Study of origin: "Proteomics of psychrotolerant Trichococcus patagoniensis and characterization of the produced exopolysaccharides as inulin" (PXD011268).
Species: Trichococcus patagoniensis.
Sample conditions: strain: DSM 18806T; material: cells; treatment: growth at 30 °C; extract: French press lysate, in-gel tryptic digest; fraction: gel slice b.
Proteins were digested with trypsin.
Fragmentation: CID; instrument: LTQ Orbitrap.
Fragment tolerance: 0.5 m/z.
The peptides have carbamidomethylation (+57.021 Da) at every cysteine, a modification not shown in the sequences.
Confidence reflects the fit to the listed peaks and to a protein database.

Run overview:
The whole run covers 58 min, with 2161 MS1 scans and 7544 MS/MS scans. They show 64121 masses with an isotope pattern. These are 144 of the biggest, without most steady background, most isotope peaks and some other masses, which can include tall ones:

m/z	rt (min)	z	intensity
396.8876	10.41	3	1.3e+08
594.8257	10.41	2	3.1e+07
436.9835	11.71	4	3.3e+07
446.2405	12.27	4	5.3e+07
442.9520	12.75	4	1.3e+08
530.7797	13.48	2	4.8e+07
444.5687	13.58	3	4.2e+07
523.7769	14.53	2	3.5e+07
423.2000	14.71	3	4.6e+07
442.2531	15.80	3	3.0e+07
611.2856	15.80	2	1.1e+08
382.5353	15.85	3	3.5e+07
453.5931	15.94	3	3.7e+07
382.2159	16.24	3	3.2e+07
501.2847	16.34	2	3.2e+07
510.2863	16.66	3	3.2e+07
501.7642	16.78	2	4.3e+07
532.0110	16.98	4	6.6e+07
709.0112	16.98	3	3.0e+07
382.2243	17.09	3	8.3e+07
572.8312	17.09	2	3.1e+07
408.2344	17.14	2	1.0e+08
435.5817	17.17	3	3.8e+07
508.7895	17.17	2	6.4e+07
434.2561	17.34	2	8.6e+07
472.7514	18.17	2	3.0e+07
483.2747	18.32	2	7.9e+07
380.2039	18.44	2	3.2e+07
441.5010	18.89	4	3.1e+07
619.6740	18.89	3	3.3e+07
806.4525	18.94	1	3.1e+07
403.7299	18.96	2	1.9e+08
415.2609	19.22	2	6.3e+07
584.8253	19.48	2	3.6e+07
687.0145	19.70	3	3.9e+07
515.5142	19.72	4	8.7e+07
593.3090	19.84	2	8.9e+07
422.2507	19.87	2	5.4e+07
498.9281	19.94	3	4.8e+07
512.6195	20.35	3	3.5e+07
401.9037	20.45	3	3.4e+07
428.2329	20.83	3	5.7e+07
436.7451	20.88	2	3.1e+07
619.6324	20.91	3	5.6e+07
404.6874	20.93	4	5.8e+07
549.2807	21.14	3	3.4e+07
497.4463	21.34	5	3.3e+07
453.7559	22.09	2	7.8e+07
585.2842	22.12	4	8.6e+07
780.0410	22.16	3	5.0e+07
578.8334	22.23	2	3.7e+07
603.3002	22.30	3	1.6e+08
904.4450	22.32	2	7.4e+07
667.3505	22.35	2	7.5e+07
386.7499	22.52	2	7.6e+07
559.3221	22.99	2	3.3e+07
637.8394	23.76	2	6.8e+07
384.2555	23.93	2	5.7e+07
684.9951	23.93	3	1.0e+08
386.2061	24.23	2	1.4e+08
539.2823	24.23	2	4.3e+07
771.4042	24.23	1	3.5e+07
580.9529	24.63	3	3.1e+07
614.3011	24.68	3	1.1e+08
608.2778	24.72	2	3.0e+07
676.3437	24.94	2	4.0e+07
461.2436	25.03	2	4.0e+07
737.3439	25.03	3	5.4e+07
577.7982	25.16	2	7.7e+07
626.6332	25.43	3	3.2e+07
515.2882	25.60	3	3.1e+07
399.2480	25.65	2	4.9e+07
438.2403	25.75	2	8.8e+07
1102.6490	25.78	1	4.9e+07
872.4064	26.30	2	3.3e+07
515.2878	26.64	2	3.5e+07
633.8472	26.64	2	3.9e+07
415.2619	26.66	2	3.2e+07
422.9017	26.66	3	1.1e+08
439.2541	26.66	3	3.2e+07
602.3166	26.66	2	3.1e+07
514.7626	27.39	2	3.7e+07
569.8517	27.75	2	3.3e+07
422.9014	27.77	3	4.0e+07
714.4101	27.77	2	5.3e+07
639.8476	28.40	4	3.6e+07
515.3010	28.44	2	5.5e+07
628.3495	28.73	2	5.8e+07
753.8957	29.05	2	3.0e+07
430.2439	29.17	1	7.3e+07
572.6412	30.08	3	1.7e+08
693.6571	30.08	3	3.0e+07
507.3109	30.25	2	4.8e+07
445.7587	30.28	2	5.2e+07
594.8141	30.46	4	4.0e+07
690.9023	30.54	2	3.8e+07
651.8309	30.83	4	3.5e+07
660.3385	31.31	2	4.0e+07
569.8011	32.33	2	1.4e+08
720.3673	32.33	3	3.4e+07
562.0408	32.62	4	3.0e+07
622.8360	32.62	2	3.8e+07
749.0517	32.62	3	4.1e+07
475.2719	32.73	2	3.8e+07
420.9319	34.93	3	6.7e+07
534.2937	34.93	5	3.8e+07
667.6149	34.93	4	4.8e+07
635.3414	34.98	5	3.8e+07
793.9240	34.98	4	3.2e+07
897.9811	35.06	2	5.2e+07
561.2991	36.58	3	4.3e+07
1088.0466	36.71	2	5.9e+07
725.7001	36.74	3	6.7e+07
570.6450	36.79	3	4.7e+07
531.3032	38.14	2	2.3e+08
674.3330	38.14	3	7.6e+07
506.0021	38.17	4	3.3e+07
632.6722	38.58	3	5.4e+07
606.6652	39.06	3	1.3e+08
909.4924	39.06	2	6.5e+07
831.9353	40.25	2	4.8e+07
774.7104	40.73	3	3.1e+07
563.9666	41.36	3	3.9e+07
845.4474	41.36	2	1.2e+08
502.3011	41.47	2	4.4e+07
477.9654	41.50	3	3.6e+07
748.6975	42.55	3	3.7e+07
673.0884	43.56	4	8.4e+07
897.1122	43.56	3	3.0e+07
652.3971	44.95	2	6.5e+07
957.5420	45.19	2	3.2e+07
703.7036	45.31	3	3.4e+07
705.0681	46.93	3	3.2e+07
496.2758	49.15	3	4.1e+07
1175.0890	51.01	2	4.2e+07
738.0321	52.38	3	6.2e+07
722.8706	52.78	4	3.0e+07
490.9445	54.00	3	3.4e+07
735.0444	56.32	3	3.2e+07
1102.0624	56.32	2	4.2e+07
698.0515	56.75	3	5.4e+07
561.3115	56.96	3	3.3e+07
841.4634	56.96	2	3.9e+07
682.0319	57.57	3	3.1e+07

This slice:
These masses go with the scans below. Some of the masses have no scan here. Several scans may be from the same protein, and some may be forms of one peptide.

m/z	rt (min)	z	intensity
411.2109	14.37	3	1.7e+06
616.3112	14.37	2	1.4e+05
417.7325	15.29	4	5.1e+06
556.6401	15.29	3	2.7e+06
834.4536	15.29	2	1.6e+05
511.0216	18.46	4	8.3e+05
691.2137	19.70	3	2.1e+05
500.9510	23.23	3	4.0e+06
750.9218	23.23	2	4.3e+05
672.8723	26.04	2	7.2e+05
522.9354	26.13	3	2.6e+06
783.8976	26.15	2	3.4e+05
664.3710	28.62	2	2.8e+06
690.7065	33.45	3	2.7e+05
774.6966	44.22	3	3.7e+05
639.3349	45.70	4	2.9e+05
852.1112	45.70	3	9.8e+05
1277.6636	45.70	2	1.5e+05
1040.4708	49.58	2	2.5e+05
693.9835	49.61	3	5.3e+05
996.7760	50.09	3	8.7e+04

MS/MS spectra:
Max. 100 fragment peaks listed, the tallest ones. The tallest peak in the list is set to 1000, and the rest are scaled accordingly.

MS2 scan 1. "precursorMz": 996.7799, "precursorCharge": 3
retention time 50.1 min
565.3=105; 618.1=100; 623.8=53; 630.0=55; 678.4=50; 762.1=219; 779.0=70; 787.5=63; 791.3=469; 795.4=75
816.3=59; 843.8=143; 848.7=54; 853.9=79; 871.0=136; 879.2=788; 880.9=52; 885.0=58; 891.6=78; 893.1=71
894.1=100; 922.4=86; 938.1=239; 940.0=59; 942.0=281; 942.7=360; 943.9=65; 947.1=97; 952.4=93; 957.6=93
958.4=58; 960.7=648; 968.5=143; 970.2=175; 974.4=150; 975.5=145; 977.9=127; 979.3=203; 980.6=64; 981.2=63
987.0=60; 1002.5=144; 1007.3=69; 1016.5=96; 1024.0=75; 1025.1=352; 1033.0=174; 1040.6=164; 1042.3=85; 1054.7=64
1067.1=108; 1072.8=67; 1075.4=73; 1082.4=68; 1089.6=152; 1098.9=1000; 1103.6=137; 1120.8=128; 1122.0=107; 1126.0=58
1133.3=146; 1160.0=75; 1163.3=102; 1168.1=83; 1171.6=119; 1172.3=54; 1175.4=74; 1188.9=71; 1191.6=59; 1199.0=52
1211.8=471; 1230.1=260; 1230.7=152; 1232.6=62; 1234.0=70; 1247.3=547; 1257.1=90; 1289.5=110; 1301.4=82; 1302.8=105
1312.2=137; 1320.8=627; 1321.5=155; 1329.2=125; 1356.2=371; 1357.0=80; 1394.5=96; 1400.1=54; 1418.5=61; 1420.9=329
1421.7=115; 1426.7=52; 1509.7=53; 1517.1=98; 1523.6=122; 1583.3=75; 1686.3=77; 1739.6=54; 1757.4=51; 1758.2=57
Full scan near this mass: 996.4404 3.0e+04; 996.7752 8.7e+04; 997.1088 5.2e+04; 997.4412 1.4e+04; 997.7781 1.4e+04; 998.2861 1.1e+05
Assigned peaks: y(5) 565.3, b(14)^2 762.1, y(7) 791.3, b(15)^2 843.8, y(14)^2 853.9, b(16)^2 879.2, y(8) 938.1, b(17)^2 960.7, b(18)-18^2 1016.5, b(18)^2 1025.1, y(9) 1067.1, b(19)^2 1098.9, b(21)^2 1211.8, b(22)^2 1247.3, y(11) 1301.4, b(23)-18^2 1312.2, b(23)^2 1320.8, b(24)^2 1356.2, b(13) 1394.5, b(25)^2 1420.9, b(14) 1523.6, b(16)-18 1739.6, b(16) 1757.4
Candidates:
- TGGAEHEDIEEILEYAYEM(ox)PEAFAEK at M+1 | 99%
Protein: Phosphomannomutase (C8U37_10129, A0A2T5IQT0)

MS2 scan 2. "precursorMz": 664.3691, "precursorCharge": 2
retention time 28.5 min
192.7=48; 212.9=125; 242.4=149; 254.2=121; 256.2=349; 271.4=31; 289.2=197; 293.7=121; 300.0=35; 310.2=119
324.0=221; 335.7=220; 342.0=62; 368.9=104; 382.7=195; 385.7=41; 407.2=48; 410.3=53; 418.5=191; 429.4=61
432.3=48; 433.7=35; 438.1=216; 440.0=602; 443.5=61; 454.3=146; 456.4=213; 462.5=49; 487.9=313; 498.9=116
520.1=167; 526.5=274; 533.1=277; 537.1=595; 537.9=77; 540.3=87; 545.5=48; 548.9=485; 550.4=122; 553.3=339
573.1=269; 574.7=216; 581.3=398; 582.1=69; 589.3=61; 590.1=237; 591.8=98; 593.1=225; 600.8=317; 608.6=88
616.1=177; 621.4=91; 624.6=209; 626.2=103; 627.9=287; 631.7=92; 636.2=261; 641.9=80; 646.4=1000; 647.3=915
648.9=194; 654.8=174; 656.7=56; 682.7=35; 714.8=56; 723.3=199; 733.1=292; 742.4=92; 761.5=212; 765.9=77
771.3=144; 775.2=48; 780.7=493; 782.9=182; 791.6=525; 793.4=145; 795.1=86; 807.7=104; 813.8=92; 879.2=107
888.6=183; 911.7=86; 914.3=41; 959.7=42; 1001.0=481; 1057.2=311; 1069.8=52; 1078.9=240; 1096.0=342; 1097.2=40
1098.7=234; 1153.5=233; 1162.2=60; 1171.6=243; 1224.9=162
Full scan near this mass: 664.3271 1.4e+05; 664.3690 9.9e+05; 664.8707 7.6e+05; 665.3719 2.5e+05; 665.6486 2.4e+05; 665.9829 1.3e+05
Assigned peaks: b(3) 256.2, b(5) 440.0, y(5) 533.1, y(10)^2 537.1, b(6) 553.3, y(6) 647.3, y(7) 775.2, b(12) 1153.5
Candidates:
- AALLALQNGSDVR | 95%
Protein: Phosphomannomutase (C8U37_10129, A0A2T5IQT0)

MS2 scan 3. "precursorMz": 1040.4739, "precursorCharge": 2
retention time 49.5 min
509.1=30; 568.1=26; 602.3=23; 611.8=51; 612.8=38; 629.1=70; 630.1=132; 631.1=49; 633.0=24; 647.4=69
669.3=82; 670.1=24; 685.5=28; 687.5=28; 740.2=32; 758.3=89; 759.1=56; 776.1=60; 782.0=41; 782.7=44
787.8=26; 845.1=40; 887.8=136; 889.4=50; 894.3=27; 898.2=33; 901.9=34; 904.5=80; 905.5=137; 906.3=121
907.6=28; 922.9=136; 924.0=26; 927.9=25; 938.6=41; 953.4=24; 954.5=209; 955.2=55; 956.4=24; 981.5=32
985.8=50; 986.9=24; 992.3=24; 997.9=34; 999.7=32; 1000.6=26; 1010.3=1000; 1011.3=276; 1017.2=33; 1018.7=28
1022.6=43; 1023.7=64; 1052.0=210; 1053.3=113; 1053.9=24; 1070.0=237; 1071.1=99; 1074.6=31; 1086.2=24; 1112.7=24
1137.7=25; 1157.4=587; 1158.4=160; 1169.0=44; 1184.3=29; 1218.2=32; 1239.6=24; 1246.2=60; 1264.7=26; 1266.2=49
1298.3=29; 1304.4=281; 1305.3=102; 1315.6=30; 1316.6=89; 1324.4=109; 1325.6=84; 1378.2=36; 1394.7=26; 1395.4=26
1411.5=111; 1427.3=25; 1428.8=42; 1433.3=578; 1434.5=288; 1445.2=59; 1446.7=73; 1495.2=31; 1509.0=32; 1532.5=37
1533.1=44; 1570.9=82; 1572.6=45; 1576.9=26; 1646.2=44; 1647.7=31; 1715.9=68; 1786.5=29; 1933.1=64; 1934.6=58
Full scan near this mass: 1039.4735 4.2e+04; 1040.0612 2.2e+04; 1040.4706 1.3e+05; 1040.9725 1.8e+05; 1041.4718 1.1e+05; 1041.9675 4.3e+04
Assigned peaks: y(5) 509.1, b(6)-18 629.1, b(6)-17 630.1, b(6)-17 13C 631.1, y(6) 669.3, y(6) 13C 670.1, b(7) 776.1, b(8) 922.9, b(8) 13C 924.0, y(16)^2 954.5, y(9)-18 992.3, y(9) 1010.3, y(9) 13C 1011.3, b(9)-18 1052.0, b(9) 1070.0, b(9) 13C 1071.1, y(10) 1157.4, y(10) 13C 1158.4, b(11) 1298.3, y(11) 1304.4, y(11) 13C 1305.3, b(12) 1411.5, y(12) 1433.3, y(12) 13C 1434.5, y(13) 1532.5, b(16) 1786.5
Candidates:
- TATCNVEFFPMLCGSAFK | 99%
Protein: Elongation factor G (fusA, A0A2T5IP98)

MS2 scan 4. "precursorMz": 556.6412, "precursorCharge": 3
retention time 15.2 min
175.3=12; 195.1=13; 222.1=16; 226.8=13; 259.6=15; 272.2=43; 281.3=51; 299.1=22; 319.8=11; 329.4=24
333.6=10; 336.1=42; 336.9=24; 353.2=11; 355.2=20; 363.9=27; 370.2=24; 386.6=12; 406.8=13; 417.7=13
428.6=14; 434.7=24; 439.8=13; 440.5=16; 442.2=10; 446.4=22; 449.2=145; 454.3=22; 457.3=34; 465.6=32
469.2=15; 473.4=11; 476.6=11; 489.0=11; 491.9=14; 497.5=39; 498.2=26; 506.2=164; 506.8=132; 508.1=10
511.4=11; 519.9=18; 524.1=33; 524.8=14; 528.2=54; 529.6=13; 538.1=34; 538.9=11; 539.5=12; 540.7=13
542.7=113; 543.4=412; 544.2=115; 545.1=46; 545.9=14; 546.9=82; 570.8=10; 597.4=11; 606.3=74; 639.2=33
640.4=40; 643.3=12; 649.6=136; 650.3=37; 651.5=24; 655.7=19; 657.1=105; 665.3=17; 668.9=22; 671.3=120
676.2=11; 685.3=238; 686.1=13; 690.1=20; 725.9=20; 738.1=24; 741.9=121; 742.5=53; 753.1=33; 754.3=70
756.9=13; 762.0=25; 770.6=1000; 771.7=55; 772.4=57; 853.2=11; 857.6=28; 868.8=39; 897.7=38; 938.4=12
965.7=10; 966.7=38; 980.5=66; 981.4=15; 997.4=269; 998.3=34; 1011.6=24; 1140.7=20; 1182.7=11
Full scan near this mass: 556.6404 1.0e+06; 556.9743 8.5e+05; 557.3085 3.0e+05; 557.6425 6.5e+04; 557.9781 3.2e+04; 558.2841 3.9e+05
Assigned peaks: y(5)^2 272.2, b(3) 299.1, y(6)^2 336.1, b(4) 370.2, b(9)^2 434.7, y(4) 446.4, y(8)^2 449.2, y(9)^2 506.2, b(6) 528.2, y(5) 543.4, y(5) 13C 544.2, y(11)^2 606.3, b(7)-18 639.2, y(12)^2 649.6, b(7) 657.1, y(6) 671.3, y(13)^2 685.3, y(14)^2 741.9, y(15)^2 770.6, b(10) 997.4, b(10) 13C 998.3, y(9) 1011.6, y(10) 1140.7
Candidates:
- KGIASAENPEKPLTGR | 99%
Protein: Phosphomannomutase (C8U37_10129, A0A2T5IQT0)

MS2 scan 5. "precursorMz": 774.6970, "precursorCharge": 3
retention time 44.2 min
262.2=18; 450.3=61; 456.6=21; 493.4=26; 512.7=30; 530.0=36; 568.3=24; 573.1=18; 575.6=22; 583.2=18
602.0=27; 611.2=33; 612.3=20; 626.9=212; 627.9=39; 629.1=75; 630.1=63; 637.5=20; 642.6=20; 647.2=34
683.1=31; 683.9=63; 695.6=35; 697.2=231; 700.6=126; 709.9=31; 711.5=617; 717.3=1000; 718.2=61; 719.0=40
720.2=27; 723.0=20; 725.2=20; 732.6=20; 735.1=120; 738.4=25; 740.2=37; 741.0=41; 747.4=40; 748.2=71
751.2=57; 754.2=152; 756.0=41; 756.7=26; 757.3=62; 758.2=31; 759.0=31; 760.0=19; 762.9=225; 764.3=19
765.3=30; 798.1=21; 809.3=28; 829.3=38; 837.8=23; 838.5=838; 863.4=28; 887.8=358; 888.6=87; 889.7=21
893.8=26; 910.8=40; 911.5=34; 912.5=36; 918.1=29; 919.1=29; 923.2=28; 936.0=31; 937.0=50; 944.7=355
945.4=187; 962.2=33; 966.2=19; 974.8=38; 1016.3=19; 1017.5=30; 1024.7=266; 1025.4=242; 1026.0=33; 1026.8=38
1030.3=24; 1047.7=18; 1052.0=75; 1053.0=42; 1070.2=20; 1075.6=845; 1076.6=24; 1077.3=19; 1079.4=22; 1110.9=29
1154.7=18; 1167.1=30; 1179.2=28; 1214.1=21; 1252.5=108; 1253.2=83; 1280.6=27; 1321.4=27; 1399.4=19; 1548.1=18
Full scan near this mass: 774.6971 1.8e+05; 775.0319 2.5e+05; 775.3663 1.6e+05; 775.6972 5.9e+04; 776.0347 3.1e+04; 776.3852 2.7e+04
Against scan 3, the neutral mass is about 242.14 Da heavier. Shifted by that mass, divided by the ion's charge: scan 3's y(6) to 911.5 (y(8) here), y(9) to 1252.5 (y(11) here), y(16)^2 to 1075.6 (y(18)^2 here).
Assigned peaks: y(11)^2 626.9, b(6) 647.2, b(12)-18^2 697.2, y(12)^2 700.6, y(18)-18^3 711.5, y(18)^3 717.3, y(19)-18^3 735.1, y(14)^2 838.5, y(15)^2 887.8, y(8) 911.5, y(16)^2 944.7, y(17)^2 1025.4, y(18)^2 1075.6, y(11) 1252.5
Candidates:
- TATCNVEFFPMLCGSAFKNK | 99%
Protein: Elongation factor G (fusA, A0A2T5IP98)

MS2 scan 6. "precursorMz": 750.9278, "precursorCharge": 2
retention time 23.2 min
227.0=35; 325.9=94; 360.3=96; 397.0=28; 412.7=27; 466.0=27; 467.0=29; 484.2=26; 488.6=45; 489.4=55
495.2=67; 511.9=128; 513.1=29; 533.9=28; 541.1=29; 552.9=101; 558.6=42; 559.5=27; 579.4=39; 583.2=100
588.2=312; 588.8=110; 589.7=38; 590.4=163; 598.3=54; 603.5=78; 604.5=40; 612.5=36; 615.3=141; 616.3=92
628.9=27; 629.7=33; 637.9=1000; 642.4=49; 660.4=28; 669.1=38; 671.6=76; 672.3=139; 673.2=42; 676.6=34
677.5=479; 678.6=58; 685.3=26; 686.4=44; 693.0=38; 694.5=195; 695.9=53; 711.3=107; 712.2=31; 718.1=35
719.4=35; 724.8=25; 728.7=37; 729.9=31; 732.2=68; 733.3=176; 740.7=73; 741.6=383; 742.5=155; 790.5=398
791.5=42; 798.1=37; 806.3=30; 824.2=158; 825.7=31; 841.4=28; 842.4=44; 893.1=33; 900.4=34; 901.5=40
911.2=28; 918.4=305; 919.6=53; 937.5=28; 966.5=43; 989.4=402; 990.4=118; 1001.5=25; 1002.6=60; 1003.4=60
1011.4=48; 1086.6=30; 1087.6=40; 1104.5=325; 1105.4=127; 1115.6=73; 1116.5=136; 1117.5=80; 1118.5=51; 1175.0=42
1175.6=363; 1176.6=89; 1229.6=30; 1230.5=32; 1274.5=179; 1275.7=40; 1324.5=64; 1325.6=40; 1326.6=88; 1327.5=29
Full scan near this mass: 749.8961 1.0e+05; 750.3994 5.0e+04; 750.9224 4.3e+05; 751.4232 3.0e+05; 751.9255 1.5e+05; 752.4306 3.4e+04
Assigned peaks: b(2) 227.0, b(3) 325.9, y(3) 360.3, a(5) 484.2, b(5) 511.9, y(10)^2 552.9, b(6) 583.2, y(11)^2 588.2, y(5) 590.4, y(12)^2 637.9, y(6) 677.5, y(6) 13C 678.6, y(13)^2 694.5, b(7) 711.3, b(7) 13C 712.2, precursor-18^2 741.6, y(7) 790.5, y(7) 13C 791.5, b(8)-18 806.3, b(8) 824.2, y(8)-18 900.4, y(8) 918.4, y(8) 13C 919.6, y(9) 989.4, y(9) 13C 990.4, y(10) 1104.5, y(10) 13C 1105.4, y(11) 1175.6, y(11) 13C 1176.6, y(12) 1274.5, b(13) 1326.6, b(13) 13C 1327.5
Candidates:
- LLVADAQLSTEGKR | 99%
Protein: Phosphomannomutase (C8U37_10129, A0A2T5IQT0)

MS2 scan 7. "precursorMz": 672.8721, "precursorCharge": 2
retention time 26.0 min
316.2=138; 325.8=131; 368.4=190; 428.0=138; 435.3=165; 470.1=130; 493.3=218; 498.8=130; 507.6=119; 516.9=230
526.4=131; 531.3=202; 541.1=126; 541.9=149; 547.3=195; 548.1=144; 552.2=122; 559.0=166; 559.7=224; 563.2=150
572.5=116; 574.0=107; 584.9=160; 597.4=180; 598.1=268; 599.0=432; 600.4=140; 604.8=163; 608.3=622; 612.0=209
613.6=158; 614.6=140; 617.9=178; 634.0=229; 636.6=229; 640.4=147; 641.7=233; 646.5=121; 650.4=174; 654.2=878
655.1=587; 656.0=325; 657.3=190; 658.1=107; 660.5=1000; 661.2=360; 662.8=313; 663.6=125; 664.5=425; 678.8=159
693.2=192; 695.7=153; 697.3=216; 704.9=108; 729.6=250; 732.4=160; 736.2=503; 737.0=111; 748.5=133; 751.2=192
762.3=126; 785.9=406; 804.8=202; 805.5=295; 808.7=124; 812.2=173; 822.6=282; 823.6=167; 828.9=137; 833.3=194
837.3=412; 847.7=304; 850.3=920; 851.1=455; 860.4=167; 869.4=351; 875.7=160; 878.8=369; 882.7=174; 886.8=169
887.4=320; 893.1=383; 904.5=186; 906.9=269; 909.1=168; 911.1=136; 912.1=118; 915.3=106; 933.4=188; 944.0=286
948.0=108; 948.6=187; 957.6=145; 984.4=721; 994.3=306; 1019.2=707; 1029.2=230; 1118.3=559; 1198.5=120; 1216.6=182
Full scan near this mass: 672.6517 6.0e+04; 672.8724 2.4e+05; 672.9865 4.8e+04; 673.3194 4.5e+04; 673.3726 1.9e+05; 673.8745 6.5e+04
Compared with scan 6, this peptide measures about 156.11 Da lighter. Shifted by that mass: that scan's y(8) to 762.3 (y(7) here), y(9) to 833.3 (y(8) here), y(10) to 948.6 (y(9) here), y(11) to 1019.2 (y(10) here), y(12) to 1118.3 (y(11) here).
Assigned peaks: y(3)-17 316.2, y(7) 762.3, y(8) 833.3, y(9) 948.6, y(10) 1019.2, y(11) 1118.3, b(12) 1198.5
Candidates:
- LLVADAQLSTEGK | 90%
Protein: Phosphomannomutase (C8U37_10129, A0A2T5IQT0)

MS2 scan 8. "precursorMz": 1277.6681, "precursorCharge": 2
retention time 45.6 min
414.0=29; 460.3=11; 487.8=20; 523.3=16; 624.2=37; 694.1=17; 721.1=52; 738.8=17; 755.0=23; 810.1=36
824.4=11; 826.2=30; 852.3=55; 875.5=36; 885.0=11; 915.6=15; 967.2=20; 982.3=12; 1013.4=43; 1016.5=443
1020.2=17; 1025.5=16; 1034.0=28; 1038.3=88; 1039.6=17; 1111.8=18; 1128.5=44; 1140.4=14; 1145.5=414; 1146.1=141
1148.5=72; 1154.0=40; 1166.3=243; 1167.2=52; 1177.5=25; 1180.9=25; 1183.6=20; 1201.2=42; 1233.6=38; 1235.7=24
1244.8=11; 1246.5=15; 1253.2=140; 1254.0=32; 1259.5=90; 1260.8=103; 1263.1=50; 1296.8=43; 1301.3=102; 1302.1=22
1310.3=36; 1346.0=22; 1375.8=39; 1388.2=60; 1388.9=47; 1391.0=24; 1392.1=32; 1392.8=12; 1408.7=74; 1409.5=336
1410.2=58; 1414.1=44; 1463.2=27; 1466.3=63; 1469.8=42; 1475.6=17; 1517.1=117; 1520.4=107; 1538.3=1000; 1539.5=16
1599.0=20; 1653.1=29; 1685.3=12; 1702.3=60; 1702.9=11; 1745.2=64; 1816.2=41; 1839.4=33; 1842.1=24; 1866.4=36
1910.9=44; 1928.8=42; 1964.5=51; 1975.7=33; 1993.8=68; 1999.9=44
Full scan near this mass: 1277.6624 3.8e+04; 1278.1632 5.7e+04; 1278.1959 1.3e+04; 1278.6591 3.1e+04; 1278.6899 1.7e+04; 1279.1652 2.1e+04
Assigned peaks: b(8)-18 721.1, b(9) 852.3, b(10) 967.2, y(8) 1016.5, b(11) 1038.3, y(9)-17 1128.5, y(9) 1145.5, b(12)-18 1148.5, b(12) 1166.3, b(12) 13C 1167.2, b(13) 1253.2, b(13) 13C 1254.0, y(11) 1301.3, b(14) 1310.3, b(15) 1409.5, b(16)-18 1520.4, y(17)-18 1910.9, y(17) 1928.8, b(20)-18 1975.7, b(20) 1993.8, y(18) 1999.9
Candidates:
- VLDGAVALLDAQSGVEPQTETVWR | 99%
Protein: Elongation factor G (fusA, A0A2T5IP98)

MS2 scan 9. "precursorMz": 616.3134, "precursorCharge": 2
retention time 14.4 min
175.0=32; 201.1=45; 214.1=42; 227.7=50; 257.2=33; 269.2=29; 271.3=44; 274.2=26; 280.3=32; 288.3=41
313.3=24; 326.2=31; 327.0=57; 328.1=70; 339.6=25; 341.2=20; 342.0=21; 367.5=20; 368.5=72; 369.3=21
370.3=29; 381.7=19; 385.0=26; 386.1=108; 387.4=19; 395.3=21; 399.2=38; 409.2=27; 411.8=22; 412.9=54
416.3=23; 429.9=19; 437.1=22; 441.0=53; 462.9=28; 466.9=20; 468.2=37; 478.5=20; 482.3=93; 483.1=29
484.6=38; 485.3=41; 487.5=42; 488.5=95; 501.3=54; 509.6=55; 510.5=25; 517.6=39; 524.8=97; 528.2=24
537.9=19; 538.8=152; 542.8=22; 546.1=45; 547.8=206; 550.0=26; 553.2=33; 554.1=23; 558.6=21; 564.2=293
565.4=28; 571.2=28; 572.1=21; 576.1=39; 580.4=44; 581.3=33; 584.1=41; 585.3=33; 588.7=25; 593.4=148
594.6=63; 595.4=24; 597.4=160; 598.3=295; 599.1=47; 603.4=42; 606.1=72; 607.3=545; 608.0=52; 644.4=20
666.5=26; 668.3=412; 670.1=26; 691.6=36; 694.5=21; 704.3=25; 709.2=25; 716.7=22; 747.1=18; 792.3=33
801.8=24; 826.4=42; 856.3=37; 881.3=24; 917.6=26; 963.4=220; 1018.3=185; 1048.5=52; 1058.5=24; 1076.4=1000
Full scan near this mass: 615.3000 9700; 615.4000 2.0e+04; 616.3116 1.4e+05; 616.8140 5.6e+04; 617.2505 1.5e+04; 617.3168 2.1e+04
Assigned peaks: b(2) 214.1, y(2) 269.2, b(9)^2 482.3, b(10)^2 538.8, b(5) 553.2, y(5) 564.2, y(5) 13C 565.4, precursor-18^2 607.3, b(6) 668.3, y(7) 792.3, b(8) 826.4, b(9) 963.4, y(9) 1018.3, b(10)-18 1058.5, b(10) 1076.4
Candidates:
- GRPELDTGHLH | 99%
Protein: Phosphomannomutase (C8U37_10129, A0A2T5IQT0)

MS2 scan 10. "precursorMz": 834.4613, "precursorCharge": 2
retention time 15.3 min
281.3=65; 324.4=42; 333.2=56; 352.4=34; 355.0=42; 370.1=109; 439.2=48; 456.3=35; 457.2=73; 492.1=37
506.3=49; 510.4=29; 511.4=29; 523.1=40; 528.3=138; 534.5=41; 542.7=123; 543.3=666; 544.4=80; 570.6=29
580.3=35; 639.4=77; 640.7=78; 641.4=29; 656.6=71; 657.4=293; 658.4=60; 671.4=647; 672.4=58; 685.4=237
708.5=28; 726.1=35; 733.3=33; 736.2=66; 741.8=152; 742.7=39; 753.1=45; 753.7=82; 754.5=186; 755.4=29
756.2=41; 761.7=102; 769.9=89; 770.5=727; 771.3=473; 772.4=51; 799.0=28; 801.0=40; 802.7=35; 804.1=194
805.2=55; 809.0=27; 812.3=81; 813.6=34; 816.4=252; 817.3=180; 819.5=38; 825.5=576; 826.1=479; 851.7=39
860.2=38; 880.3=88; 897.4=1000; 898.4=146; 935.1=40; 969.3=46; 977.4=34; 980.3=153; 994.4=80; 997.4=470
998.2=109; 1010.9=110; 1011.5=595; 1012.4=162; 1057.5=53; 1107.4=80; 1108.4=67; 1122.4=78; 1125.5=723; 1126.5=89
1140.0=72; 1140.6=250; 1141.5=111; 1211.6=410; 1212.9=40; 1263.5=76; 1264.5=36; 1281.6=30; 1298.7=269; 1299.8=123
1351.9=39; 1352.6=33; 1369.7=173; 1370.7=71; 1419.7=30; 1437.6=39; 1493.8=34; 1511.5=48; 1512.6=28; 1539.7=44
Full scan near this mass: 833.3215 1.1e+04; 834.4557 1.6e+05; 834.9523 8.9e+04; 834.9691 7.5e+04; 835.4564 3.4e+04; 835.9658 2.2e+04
The same neutral mass as scan 4, in a different charge state and at about the same time. The peaks in common include scan 4's y(5), y(6), y(9), y(9)^2, y(10), y(13)^2, y(14)^2 and y(15)^2.
Assigned peaks: b(3)-18 281.3, y(3) 333.2, b(4) 370.1, b(5)-18 439.2, b(5) 457.2, y(9)^2 506.3, b(6)-18 510.4, b(6)-17 511.4, b(6) 528.3, y(5) 543.3, y(5) 13C 544.4, b(7)-18 639.4, b(7) 657.4, b(7) 13C 658.4, y(6) 671.4, y(6) 13C 672.4, y(13)^2 685.4, y(14)^2 741.8, b(8)-17 754.5, b(8)-17 13C 755.4, y(15)^2 770.5, precursor-18^2 825.5, y(8) 897.4, y(8) 13C 898.4, b(10) 997.4, b(10) 13C 998.2, y(9) 1011.5, y(9) 13C 1012.4, b(11) 1125.5, b(11) 13C 1126.5, y(10) 1140.6, y(10) 13C 1141.5, y(11) 1211.6, y(12)-17 1281.6, y(12) 1298.7, y(12) 13C 1299.8, y(13)-17 1352.6, y(13) 1369.7, y(13) 13C 1370.7, b(14)-17 1419.7, b(15) 1493.8
Candidates:
- KGIASAENPEKPLTGR | 99%
Protein: Phosphomannomutase (C8U37_10129, A0A2T5IQT0)

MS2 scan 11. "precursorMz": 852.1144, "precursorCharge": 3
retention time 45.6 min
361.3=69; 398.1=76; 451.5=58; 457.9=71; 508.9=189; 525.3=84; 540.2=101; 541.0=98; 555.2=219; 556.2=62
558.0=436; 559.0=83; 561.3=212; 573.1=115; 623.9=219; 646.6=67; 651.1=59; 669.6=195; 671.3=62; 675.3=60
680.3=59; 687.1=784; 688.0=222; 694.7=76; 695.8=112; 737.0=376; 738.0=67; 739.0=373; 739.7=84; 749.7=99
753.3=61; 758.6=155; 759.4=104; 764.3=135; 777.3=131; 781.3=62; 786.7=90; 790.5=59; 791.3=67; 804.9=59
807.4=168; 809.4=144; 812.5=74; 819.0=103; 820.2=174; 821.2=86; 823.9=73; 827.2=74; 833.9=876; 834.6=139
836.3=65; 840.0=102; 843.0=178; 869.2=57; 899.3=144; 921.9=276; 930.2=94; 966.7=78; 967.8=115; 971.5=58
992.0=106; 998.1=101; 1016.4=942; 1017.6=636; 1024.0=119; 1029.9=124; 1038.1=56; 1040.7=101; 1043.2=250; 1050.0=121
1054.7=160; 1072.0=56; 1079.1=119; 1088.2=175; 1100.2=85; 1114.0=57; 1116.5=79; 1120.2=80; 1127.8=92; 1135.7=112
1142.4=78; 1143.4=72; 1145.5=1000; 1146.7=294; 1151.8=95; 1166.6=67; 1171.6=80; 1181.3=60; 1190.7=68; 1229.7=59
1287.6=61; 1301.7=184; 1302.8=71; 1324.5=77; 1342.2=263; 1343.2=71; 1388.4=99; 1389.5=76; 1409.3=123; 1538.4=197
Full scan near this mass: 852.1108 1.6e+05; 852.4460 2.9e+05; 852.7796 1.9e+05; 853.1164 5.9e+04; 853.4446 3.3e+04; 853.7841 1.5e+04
The same neutral mass as scan 8, at another charge and at about the same time. Recurring here: scan 8's b(12), y(8), y(9) and y(11).
Assigned peaks: y(8)^2 508.9, b(6) 555.2, b(6) 13C 556.2, y(4) 561.3, y(12)^2 694.7, y(6) 791.3, b(17)-18^2 809.4, y(15)-18^2 843.0, y(8) 1016.4, y(19)^2 1050.0, y(21)^2 1114.0, y(9) 1145.5, y(9) 13C 1146.7, b(12) 1166.6, y(22)^2 1171.6, b(23)^2 1190.7, y(11) 1301.7, y(11) 13C 1302.8, y(12) 1388.4, y(12) 13C 1389.5
Candidates:
- VLDGAVALLDAQSGVEPQTETVWR | 99%
Protein: Elongation factor G (fusA, A0A2T5IP98)

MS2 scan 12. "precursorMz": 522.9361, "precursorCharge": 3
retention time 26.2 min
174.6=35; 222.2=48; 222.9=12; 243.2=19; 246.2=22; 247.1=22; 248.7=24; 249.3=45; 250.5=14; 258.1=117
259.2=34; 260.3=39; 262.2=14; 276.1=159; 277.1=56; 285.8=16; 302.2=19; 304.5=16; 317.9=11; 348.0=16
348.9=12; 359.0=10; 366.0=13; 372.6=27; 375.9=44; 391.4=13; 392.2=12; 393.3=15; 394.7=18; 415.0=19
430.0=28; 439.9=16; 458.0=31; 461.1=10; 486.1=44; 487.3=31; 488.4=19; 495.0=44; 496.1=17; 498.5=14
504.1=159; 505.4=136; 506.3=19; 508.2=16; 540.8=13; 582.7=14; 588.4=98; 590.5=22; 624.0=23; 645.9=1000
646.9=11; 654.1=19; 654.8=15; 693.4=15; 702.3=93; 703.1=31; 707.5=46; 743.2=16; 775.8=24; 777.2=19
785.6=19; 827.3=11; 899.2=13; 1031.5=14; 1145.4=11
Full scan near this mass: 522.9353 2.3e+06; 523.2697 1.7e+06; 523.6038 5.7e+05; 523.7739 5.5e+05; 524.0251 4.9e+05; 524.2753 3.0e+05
Assigned peaks: a(2) 249.3, y(2) 260.3, y(10)^2 588.4, y(11)^2 645.9, y(12)^2 or b(12)-18^2 702.3, b(6) 707.5
Candidates:
- YLDGEEITKEELK | 99%
Protein: Elongation factor G (fusA, A0A2T5IP98)

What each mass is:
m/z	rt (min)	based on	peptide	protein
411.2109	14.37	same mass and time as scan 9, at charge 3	GRPELDTGHLH	Phosphomannomutase (A0A2T5IQT0)
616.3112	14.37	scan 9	GRPELDTGHLH	Phosphomannomutase (A0A2T5IQT0)
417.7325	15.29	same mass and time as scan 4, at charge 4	KGIASAENPEKPLTGR	Phosphomannomutase (A0A2T5IQT0)
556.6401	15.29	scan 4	KGIASAENPEKPLTGR	Phosphomannomutase (A0A2T5IQT0)
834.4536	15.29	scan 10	KGIASAENPEKPLTGR	Phosphomannomutase (A0A2T5IQT0)
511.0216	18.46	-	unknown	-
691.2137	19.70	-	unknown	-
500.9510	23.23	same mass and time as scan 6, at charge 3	LLVADAQLSTEGKR	Phosphomannomutase (A0A2T5IQT0)
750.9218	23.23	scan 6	LLVADAQLSTEGKR	Phosphomannomutase (A0A2T5IQT0)
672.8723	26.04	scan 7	LLVADAQLSTEGK	Phosphomannomutase (A0A2T5IQT0)
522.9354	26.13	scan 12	YLDGEEITKEELK	fusA
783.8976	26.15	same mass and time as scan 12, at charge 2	YLDGEEITKEELK	fusA
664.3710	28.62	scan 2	AALLALQNGSDVR	Phosphomannomutase (A0A2T5IQT0)
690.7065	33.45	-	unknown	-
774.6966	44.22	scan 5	TATCNVEFFPMLCGSAFKNK	fusA
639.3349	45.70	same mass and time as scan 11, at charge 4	VLDGAVALLDAQSGVEPQTETVWR	fusA
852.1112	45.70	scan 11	VLDGAVALLDAQSGVEPQTETVWR	fusA
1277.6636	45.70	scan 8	VLDGAVALLDAQSGVEPQTETVWR	fusA
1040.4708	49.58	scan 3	TATCNVEFFPMLCGSAFK	fusA
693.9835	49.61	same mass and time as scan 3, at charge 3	TATCNVEFFPMLCGSAFK	fusA
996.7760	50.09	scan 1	TGGAEHEDIEEILEYAYEM(ox)PEAFAEK at M+1	Phosphomannomutase (A0A2T5IQT0)

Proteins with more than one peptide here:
- Scans 1, 2, 4, 6, 7, 9 and 10: 6 peptides of Phosphomannomutase (C8U37_10129, A0A2T5IQT0). These scans cover residues 5-17, 136-161, 186-201, 382-395 and 501-511 of its 511 residues.
- Scans 3, 5, 8, 11 and 12: 4 peptides of Elongation factor G (fusA, A0A2T5IP98). These scans cover residues 99-122, 230-242 and 247-266 of its 696 residues.